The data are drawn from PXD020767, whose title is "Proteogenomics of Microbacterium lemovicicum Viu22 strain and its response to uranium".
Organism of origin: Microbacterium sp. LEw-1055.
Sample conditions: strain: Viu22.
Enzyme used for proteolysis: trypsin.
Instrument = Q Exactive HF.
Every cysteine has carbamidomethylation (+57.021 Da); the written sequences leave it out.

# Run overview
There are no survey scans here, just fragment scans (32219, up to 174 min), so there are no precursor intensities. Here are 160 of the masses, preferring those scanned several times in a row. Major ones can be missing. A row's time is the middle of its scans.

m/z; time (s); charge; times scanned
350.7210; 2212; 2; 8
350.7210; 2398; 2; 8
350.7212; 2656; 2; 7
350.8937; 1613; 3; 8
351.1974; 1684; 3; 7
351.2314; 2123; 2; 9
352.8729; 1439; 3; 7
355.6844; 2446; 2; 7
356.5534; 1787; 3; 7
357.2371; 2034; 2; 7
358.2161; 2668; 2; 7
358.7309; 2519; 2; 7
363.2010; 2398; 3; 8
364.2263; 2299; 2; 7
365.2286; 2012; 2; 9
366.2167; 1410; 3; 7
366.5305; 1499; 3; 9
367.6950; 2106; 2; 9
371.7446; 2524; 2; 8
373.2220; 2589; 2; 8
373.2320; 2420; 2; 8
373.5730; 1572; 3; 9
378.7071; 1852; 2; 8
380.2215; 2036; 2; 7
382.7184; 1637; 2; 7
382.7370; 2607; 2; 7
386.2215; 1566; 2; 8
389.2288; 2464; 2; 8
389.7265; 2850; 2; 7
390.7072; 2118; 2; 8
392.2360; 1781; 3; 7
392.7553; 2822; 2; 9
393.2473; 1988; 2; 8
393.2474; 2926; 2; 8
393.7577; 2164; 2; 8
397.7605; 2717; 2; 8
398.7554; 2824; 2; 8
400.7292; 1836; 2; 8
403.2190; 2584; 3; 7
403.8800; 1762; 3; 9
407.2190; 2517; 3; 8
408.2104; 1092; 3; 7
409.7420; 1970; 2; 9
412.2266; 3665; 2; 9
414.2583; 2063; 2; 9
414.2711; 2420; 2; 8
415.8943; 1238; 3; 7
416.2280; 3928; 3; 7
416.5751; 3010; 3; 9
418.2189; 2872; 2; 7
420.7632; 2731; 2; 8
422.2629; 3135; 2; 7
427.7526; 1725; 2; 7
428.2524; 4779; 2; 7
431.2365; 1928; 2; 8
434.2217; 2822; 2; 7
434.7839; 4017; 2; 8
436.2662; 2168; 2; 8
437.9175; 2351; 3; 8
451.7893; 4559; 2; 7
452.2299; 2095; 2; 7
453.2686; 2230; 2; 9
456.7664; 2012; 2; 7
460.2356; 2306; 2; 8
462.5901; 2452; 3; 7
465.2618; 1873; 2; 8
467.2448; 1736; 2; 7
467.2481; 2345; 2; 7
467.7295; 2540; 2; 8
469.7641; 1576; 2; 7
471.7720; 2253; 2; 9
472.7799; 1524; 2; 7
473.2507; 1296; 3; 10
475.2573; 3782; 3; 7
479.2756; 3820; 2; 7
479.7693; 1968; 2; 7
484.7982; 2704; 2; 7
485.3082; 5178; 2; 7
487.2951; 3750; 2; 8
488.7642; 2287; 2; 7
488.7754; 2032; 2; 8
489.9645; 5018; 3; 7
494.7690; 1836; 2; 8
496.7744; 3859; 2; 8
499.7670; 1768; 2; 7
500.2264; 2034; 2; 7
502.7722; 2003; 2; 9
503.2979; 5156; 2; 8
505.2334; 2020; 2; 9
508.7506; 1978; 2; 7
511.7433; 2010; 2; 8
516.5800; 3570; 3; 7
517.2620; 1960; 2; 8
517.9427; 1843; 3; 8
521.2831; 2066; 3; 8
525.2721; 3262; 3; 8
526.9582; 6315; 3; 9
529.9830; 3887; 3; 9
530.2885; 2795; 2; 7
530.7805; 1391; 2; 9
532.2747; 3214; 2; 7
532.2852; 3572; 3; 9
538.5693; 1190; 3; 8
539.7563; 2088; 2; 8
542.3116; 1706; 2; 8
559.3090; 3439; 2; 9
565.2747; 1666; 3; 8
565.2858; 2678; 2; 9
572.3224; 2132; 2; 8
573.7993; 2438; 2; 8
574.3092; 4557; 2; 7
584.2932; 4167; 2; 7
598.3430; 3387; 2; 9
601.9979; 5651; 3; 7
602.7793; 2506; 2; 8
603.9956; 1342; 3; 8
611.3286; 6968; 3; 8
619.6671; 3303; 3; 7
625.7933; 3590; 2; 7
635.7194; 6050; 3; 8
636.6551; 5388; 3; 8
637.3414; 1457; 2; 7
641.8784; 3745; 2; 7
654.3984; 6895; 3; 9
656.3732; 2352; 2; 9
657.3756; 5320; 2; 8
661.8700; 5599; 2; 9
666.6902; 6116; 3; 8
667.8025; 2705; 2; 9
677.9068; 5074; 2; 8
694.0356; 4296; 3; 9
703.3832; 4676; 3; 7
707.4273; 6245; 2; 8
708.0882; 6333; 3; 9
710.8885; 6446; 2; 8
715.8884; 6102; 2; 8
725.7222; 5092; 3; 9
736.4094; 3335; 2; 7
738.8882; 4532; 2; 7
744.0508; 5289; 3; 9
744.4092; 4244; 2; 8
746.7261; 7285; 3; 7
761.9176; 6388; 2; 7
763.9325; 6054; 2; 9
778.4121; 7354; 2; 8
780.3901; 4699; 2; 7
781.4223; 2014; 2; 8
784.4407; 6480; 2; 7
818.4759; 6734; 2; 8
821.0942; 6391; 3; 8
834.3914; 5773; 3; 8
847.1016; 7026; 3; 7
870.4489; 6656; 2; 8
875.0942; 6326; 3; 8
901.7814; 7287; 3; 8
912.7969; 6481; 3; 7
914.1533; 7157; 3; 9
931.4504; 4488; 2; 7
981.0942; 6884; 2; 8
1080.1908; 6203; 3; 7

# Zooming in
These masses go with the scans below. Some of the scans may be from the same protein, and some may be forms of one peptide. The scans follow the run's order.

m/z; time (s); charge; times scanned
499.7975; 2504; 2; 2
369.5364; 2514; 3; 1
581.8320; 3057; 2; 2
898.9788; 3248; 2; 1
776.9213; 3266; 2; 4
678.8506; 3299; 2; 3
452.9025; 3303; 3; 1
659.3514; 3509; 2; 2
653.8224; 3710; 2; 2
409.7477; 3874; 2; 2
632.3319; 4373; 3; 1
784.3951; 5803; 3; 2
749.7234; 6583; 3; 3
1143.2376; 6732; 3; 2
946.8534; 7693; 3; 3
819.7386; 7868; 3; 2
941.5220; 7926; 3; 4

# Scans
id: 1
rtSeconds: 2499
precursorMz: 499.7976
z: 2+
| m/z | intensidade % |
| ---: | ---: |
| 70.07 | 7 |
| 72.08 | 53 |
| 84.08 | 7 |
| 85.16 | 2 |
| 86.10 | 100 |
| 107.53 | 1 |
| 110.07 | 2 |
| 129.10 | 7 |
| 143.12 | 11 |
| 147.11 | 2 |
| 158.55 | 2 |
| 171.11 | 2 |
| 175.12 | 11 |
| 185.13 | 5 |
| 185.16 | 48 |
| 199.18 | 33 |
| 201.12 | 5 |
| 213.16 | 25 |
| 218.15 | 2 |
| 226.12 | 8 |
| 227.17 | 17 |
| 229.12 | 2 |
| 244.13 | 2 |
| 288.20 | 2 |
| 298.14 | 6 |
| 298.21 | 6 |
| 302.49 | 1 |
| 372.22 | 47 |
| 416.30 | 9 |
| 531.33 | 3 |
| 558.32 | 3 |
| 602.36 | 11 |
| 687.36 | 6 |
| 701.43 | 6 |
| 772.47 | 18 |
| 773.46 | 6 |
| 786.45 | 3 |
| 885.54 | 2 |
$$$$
Fragment annotation: y1 +K = 147.11, y2 +A = 218.15, y4 +PG = 372.22, y6 +SV = 558.32, y7 +E = 687.36, y8 +V = 786.45, b2 +VL = 213.16, y1-H2O = 129.10, y2-NH3 = 201.12, a2 = 185.16, int PGA = 226.12, int VE = 229.12, immonium P = 70.07, immonium V = 72.08, immonium K-NH3 = 84.08, immonium L/I = 86.10
Peptide: VLVESVPGAK
Confidence in the match: 0.99
Looks chimeric with: ILAVADKLR, charge 2, m/z 499.82; its peaks: y1 = 175.12, b2 = 227.17, y2 = 288.20, b3 = 298.21, y3 = 416.30, y4 = 531.33, y5 = 602.36, y6 = 701.43, y7 = 772.47

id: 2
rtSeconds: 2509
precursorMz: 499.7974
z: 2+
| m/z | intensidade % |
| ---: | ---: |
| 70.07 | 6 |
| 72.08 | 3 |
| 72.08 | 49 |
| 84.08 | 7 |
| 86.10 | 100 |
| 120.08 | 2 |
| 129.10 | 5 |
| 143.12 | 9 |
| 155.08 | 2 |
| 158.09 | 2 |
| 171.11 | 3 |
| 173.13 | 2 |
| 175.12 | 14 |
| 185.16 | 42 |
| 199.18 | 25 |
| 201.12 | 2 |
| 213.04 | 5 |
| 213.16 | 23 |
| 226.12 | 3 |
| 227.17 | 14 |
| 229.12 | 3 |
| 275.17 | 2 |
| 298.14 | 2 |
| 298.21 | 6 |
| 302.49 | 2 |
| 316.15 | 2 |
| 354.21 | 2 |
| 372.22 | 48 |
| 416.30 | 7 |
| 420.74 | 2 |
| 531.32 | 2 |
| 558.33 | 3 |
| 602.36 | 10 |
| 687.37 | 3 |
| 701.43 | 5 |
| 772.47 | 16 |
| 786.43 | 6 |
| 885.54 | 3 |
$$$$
Same precursor as scan 1 and at about the same time. The peaks in common include that scan's b2, y4, y6, y7 and y8.
Fragment annotation: y3 +GAK = 275.17, y4 +P = 372.22, y6 +SV = 558.33, y7 +E = 687.37, y8 +V = 786.43, b2 +VL = 213.16, y1-H2O = 129.10, y2-NH3 = 201.12, y4-H2O = 354.21, a2 = 185.16, int PG = 155.08, int PGA = 226.12, int VE = 229.12, int VES-H2O = 298.14, int VES = 316.15, immonium P = 70.07, immonium V = 72.08, immonium K-NH3 = 84.08, immonium L/I = 86.10
Peptide: VLVESVPGAK
Confidence in the match: 0.99
Looks chimeric with: ILAVADKLR, charge 2, m/z 499.82; its peaks: y1 = 175.12, b2 = 227.17, b3 = 298.21, y3 = 416.30, y4 = 531.32, y5 = 602.36, y6 = 701.43, y7 = 772.47

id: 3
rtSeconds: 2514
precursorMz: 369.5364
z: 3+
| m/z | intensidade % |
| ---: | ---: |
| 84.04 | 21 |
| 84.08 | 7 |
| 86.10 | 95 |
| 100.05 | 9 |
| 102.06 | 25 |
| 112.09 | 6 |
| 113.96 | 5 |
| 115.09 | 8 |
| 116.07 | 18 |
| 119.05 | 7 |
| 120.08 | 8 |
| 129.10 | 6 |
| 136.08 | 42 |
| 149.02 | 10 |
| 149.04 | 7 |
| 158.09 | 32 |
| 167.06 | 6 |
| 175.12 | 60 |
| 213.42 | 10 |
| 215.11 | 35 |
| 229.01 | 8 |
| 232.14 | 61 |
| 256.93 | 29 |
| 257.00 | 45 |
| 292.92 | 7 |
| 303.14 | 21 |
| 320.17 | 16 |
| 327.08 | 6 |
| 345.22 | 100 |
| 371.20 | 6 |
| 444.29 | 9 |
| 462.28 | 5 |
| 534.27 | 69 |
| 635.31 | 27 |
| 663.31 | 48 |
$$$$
Fragment annotation: y1 +R = 175.12, y2 +G = 232.14, y3 +I = 345.22, y4 +V = 444.29, b2 +YR = 320.17, b4 +VD = 534.27, b5 +E = 663.31, y1-NH3 = 158.09, y2-NH3 = 215.11, b2-NH3 = 303.14, a5 = 635.31, int RVD = 371.20, immonium E-H2O = 84.04, immonium L/I = 86.10, immonium E = 102.06, immonium R-NH3 = 112.09, immonium Y = 136.08
Peptide: YRVDEVIGR
Confidence in the match: 0.99

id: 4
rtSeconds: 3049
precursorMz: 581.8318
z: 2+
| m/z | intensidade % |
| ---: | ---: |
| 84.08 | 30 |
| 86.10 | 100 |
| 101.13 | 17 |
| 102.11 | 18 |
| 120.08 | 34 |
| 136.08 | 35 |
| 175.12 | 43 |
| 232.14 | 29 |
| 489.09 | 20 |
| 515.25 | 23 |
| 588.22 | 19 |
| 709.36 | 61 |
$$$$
Fragment annotation: y1 +R = 175.12, y2 +G = 232.14, y5 +PAD = 515.25, y7 +PP = 709.36, immonium L/I = 86.10
Peptide: LGVIAPPPADGR
Confidence in the match: 0.90

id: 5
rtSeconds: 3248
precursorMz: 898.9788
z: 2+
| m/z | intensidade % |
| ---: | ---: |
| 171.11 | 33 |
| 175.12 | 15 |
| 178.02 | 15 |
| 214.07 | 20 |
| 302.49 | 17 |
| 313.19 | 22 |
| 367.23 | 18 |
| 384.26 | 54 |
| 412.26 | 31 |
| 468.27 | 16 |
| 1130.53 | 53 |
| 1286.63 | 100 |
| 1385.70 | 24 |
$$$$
Fragment annotation: y1 +R = 175.12, y4 +GVH = 468.27, y12 = 1286.63, y13 +V = 1385.70, b2 +VA = 171.11, b5 +AGL = 412.26, a5 = 384.26, int AAGL = 313.19
Peptide: VAAGLVGVTEETTTGVHR
Confidence in the match: 0.90

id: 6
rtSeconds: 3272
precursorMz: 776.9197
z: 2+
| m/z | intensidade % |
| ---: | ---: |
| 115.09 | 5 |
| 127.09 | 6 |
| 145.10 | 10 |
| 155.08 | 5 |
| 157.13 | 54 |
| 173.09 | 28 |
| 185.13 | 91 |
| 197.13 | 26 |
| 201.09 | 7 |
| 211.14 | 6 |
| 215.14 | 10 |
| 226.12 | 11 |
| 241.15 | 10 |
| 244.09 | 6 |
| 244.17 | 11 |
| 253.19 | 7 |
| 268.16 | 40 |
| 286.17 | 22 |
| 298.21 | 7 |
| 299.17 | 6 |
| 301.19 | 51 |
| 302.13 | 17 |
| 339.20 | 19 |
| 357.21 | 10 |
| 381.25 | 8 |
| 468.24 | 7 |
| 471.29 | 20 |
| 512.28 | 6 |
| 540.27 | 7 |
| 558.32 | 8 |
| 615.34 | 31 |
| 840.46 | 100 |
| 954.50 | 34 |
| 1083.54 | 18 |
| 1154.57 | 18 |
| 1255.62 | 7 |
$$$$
Fragment annotation: y2 +PK = 244.17, y3 +G = 301.19, y5 +GI = 471.29, y6 +S = 558.32, y7 +G = 615.34, y9 +PQ = 840.46, y10 +N = 954.50, y11 +E = 1083.54, y12 +A = 1154.57, y13 +T = 1255.62, b2 +LA = 185.13, b3 +L = 298.21, b4-H2O = 381.25, a2 = 157.13, int GP-CO = 127.09, int TA-CO = 145.10, int GP = 155.08, int TA = 173.09, int LT-H2O = 197.13, int AE = 201.09, int LT = 215.14, int PQ = 226.12, int IGP = 268.16, int ALT = 286.17, int TAE = 302.13, int ALTA = 357.21, int PQGSGI = 540.27
Peptide: LALTAENPQGSGIGPK
Confidence in the match: 0.99

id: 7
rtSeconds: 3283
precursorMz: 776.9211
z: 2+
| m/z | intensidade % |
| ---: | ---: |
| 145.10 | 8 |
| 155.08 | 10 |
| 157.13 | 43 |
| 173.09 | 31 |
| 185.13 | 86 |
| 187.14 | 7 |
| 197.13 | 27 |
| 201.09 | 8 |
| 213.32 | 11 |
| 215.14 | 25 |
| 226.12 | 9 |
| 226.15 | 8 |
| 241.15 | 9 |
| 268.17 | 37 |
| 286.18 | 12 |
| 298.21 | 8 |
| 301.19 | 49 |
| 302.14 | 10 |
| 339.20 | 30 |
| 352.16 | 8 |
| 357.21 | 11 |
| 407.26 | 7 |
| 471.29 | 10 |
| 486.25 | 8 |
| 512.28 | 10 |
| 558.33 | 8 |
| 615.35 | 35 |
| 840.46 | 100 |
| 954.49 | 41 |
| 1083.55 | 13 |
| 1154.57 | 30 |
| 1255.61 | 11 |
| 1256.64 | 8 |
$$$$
The same precursor as scan 6 and at about the same time. Recurring here: scan 6's y5, y6, y7, y9, y10, y11, y12 and y13.
Fragment annotation: y3 +GPK = 301.19, y5 +GI = 471.29, y6 +S = 558.33, y7 +G = 615.35, y9 +PQ = 840.46, y10 +N = 954.49, y11 +E = 1083.55, y12 +A = 1154.57, y13 +T = 1255.61, b2 +LA = 185.13, b3 +L = 298.21, y2-H2O = 226.15, a2 = 157.13, int TA-CO = 145.10, int GP = 155.08, int TA = 173.09, int LT-CO = 187.14, int LT-H2O = 197.13, int AE = 201.09, int LT = 215.14, int PQ = 226.12, int IGP = 268.17, int ALT = 286.18, int TAE = 302.14, int ALTA = 357.21
Peptide: LALTAENPQGSGIGPK
Confidence in the match: 0.99

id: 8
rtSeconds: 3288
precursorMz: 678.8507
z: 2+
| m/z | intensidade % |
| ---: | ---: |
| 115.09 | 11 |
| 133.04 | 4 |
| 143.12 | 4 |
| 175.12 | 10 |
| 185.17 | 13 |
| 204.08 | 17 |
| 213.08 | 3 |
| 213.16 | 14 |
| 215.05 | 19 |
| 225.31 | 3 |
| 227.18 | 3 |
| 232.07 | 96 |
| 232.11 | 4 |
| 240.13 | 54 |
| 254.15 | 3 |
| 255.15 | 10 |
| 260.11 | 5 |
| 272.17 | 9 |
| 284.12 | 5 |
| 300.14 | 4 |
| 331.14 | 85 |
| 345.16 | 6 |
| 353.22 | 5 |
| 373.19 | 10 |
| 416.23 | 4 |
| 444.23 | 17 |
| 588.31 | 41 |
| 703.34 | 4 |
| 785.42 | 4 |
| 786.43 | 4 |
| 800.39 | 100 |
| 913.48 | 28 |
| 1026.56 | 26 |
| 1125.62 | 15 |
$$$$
Fragment annotation: y1 +R = 175.12, y2 +P = 272.17, y6 = 588.31, y7 +D = 703.34, y8 +P = 800.39, y9 +L = 913.48, y10 +I = 1026.56, y11 +V = 1125.62, b2 +AC = 232.07, b3 +V = 331.14, b4 +I = 444.23, y2-NH3 = 255.15, a2 = 204.08, a4 = 416.23, int VI-CO = 185.17, int PD = 213.08, int VI = 213.16, int IL = 227.18, int CV-CO = 232.11, int CV = 260.11, int PDA = 284.12, int CVI = 373.19, immonium C(cam) = 133.04
Peptide: ACVILPDAASSPR
Confidence in the match: 0.99

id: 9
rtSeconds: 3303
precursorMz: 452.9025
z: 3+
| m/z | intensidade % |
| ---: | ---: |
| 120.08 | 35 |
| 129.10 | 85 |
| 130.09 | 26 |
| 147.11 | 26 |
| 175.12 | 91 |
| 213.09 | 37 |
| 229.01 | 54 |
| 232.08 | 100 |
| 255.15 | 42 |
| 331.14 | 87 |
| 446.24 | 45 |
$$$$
Same neutral mass as scan 8, in a different charge state and at about the same time. Recurring here: that scan's b2, b3 and y1.
Fragment annotation: y1 +R = 175.12, y4 +SSP = 446.24, b2 +AC = 232.08, b3 +V = 331.14, y2-NH3 = 255.15, int PD = 213.09
Peptide: ACVILPDAASSPR
Confidence in the match: 0.90

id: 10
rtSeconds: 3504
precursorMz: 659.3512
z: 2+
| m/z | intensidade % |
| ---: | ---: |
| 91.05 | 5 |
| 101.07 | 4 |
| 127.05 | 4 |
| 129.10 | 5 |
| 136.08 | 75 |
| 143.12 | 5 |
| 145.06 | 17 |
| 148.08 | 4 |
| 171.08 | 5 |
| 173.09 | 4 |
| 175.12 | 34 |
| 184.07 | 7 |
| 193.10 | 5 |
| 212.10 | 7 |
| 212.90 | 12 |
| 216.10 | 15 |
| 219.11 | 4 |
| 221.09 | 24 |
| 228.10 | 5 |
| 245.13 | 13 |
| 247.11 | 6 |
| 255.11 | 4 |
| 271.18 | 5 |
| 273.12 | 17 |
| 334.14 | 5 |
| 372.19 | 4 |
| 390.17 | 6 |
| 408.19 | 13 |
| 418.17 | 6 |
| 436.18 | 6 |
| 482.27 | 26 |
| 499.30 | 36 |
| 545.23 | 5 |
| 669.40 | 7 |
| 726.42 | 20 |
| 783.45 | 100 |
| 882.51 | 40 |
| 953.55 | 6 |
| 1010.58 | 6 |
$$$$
Fragment annotation: y1 +R = 175.12, y4 +PNL = 499.30, y6 +GI = 669.40, y7 +G = 726.42, y8 +G = 783.45, y9 +V = 882.51, y10 +A = 953.55, y11 +G = 1010.58, b2 +YG = 221.09, b5 +SGA = 436.18, y2-NH3 = 271.18, y4-NH3 = 482.27, b5-H2O = 418.17, a2 = 193.10, a5 = 408.19, int GS-H2O = 127.05, int GS = 145.06, int PN = 212.10, int SGA = 216.10, int GSGA = 273.12, immonium Y = 136.08
Peptide: YGSGAVGGGIPNLR
Confidence in the match: 0.99

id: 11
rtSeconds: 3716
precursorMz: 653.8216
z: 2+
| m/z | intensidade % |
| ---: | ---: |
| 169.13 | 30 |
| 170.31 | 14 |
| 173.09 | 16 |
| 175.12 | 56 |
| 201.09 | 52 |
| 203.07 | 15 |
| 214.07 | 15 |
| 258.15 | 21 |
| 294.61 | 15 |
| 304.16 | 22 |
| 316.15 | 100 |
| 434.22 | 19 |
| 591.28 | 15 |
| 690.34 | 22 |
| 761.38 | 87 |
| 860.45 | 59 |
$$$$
Fragment annotation: y1 +R = 175.12, y2 +E = 304.16, y5 +SAE = 591.28, y6 +V = 690.34, y7 +A = 761.38, y8 +V = 860.45, b2 +SD = 203.07, b3 +L = 316.15, int AE-CO = 173.09, int AE = 201.09, int AVS = 258.15
Peptide: SDLMVAVSAEER
Confidence in the match: 0.99

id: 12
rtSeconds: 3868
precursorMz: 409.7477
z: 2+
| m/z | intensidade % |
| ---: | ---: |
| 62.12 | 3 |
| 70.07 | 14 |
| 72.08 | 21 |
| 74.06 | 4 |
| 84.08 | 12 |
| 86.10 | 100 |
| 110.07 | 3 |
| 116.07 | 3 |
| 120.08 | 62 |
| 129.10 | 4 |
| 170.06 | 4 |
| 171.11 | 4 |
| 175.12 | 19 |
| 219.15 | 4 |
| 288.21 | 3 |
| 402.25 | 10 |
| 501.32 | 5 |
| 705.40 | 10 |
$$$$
Fragment annotation: y1 +R = 175.12, y2 +L = 288.21, y3 +N = 402.25, y4 +V = 501.32, y6 +GF = 705.40, b2 +LG = 171.11, immonium V = 72.08, immonium L/I = 86.10, immonium F = 120.08
Peptide: LGFVNLR
Confidence in the match: 0.99

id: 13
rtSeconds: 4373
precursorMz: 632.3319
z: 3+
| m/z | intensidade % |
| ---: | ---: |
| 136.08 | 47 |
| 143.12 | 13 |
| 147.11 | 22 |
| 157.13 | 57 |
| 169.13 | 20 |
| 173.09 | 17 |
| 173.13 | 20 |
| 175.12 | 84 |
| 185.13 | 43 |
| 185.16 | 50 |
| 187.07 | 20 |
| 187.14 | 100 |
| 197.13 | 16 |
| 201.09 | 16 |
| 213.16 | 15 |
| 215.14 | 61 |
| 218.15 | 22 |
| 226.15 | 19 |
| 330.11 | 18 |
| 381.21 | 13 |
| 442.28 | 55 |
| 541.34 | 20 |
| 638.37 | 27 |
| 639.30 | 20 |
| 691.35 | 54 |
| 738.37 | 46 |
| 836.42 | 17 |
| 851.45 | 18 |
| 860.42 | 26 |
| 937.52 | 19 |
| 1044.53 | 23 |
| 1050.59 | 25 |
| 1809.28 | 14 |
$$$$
Fragment annotation: y1 +K = 147.11, y2 +A = 218.15, y3 +Y = 381.21, y5 +EE = 639.30, y6 +V = 738.37, y7 +L = 851.45, b2 +LT = 215.14, b8 = 860.42, b10 +LA = 1044.53, b2-H2O = 197.13, a2 = 187.14, immonium Y = 136.08
Peptide: LTGRSEESLALVEEYAK
Confidence in the match: 0.99

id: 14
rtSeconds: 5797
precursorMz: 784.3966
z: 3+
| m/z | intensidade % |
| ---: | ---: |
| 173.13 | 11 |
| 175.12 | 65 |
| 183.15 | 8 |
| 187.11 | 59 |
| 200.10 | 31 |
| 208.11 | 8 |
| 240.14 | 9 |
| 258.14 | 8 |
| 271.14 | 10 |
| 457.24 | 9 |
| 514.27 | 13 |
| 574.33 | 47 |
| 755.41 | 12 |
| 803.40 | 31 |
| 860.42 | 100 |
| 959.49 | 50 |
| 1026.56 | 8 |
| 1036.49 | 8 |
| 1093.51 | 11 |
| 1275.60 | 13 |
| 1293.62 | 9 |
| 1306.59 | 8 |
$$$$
Fragment annotation: nothing assigned
Peptide: no confident match

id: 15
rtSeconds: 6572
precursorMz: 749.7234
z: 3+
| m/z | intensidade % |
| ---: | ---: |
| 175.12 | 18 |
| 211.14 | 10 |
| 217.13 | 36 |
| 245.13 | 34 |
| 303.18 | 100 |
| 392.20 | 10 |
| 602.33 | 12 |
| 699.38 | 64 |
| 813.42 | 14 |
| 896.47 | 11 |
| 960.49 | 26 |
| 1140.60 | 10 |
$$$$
Fragment annotation: y1 +R = 175.12, y2 +Q = 303.18, y6 = 699.38, y7 +N = 813.42, y8 +F = 960.49, b2 +LP = 211.14, b10 = 1140.60, int PF-CO = 217.13, int PF = 245.13, int PFF = 392.20
Peptide: LPDDRISVPFFFNPALDQR
Confidence in the match: 0.99

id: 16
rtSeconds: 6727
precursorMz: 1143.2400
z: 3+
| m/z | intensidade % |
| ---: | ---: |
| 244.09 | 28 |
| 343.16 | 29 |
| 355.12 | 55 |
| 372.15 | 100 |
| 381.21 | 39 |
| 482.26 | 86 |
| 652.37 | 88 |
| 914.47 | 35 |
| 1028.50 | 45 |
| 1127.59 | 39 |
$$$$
Fragment annotation: y3 +YAK = 381.21, y4 +T = 482.26, y6 +GI = 652.37, y8 +FD = 914.47, y9 +N = 1028.50, y10 +V = 1127.59, b2 +QD = 244.09, b3 +Q = 372.15, b3-NH3 = 355.12, int IND = 343.16
Peptide: QDQLPSTHPVVATINDLEDVQVNFDGITYAK
Confidence in the match: 0.90

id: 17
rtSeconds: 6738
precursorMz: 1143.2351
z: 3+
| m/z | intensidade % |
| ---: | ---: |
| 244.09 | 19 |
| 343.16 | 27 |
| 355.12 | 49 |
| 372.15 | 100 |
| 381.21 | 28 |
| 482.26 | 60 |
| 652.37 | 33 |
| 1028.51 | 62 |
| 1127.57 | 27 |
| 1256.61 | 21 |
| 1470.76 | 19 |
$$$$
Same precursor as scan 16 and at about the same time. Recurring here: that scan's b2, b3, y3, y4, y6, y9 and y10.
Fragment annotation: y3 +YAK = 381.21, y4 +T = 482.26, y6 +GI = 652.37, y9 +NFD = 1028.51, y10 +V = 1127.57, b2 +QD = 244.09, b3 +Q = 372.15, b3-NH3 = 355.12, b14-NH3 = 1470.76, int IND = 343.16
Peptide: QDQLPSTHPVVATINDLEDVQVNFDGITYAK
Confidence in the match: 0.60

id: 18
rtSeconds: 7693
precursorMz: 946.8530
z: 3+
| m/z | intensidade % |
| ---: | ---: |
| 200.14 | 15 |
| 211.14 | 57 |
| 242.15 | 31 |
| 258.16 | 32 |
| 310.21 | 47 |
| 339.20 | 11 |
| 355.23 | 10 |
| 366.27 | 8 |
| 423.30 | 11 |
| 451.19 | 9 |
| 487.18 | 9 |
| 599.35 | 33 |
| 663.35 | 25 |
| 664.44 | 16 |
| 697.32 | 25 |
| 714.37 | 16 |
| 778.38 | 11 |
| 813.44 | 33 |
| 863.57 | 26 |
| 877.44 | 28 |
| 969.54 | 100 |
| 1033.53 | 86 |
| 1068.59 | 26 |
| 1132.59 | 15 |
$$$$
Fragment annotation: y3 +EM(+15.99)R = 451.19, y5 +LV = 663.35, y6 +D = 778.38, y7 +V = 877.44, y9 +GV = 1033.53, y10 +V = 1132.59, b2 +AK = 200.14, b8 = 863.57, y2-CH4SO = 258.16, y5-CH4SO = 599.35, y6-CH4SO = 714.37, y7-CH4SO = 813.44, y9-CH4SO = 969.54, int IGA = 242.15, int PLV = 310.21, int QLP = 339.20, int IQL = 355.23, int PLVI = 423.30, int PLVIQL = 664.44
Peptide: AKPLVIQLPIGAENDFVGVVDLVEM(+15.99)R
Confidence in the match: 0.90

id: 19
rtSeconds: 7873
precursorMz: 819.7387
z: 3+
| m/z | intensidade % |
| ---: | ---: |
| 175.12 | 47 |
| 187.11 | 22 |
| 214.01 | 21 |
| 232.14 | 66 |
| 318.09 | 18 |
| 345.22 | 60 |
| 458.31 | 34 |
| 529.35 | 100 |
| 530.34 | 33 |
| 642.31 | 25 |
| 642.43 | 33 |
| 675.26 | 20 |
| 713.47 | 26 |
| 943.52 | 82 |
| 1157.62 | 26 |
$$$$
Fragment annotation: y1 +R = 175.12, y2 +G = 232.14, y3 +L = 345.22, y4 +L = 458.31, y5 +A = 529.35, y6 +I = 642.43, y7 +A = 713.47, y9 +DD = 943.52, y11 +DV = 1157.62, b7 = 642.31, int VS = 187.11, int SDD = 318.09
Peptide: GVAGEDLVSDDELDVDDAIALLGR
Confidence in the match: 0.90

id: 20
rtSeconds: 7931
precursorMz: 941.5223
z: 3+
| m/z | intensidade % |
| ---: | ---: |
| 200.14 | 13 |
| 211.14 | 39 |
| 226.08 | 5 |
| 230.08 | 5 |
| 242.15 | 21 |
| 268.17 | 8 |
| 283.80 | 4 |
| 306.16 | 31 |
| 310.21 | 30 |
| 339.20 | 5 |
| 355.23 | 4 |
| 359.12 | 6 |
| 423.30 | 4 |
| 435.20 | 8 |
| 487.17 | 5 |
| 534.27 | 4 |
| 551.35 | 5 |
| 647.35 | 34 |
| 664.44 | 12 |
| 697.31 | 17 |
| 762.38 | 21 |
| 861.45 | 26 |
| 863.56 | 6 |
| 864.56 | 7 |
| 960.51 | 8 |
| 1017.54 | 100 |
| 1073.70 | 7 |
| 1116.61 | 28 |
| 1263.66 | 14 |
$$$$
Compared with scan 18, the neutral mass is about 15.99 Da lighter. Shared peaks include scan 18's b2 and b8. Moved by the same mass: scan 18's y3 to 435.20, y5 to 647.35, y6 to 762.38, y7 to 861.45, y9 to 1017.54.
Fragment annotation: y2 +MR = 306.16, y3 +E = 435.20, y4 +V = 534.27, y5 +L = 647.35, y6 +D = 762.38, y7 +V = 861.45, y8 +V = 960.51, y9 +G = 1017.54, y10 +V = 1116.61, y11 +F = 1263.66, b2 +AK = 200.14, b8 = 863.56, b10 +PI = 1073.70, int PL = 211.14, int IQ = 242.15, int PIG = 268.17, int PLV = 310.21, int QLP = 339.20, int IQL = 355.23, int END = 359.12, int PLVI = 423.30, int PLVIQ = 551.35, int PLVIQL = 664.44, b8 isotope = 864.56
Peptide: AKPLVIQLPIGAENDFVGVVDLVEMR
Confidence in the match: 0.99

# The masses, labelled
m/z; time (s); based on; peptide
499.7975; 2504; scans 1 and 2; VLVESVPGAK
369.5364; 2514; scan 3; YRVDEVIGR
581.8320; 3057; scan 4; LGVIAPPPADGR
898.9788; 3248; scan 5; VAAGLVGVTEETTTGVHR
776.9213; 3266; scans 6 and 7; LALTAENPQGSGIGPK
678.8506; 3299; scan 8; ACVILPDAASSPR
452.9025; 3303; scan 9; ACVILPDAASSPR
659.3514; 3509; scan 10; YGSGAVGGGIPNLR
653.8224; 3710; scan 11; SDLMVAVSAEER
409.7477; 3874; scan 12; LGFVNLR
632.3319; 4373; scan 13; LTGRSEESLALVEEYAK
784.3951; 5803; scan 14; unknown
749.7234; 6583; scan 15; LPDDRISVPFFFNPALDQR
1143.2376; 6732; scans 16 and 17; QDQLPSTHPVVATINDLEDVQVNFDGITYAK
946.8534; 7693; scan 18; AKPLVIQLPIGAENDFVGVVDLVEM(+15.99)R
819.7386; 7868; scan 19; GVAGEDLVSDDELDVDDAIALLGR
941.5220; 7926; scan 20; AKPLVIQLPIGAENDFVGVVDLVEMR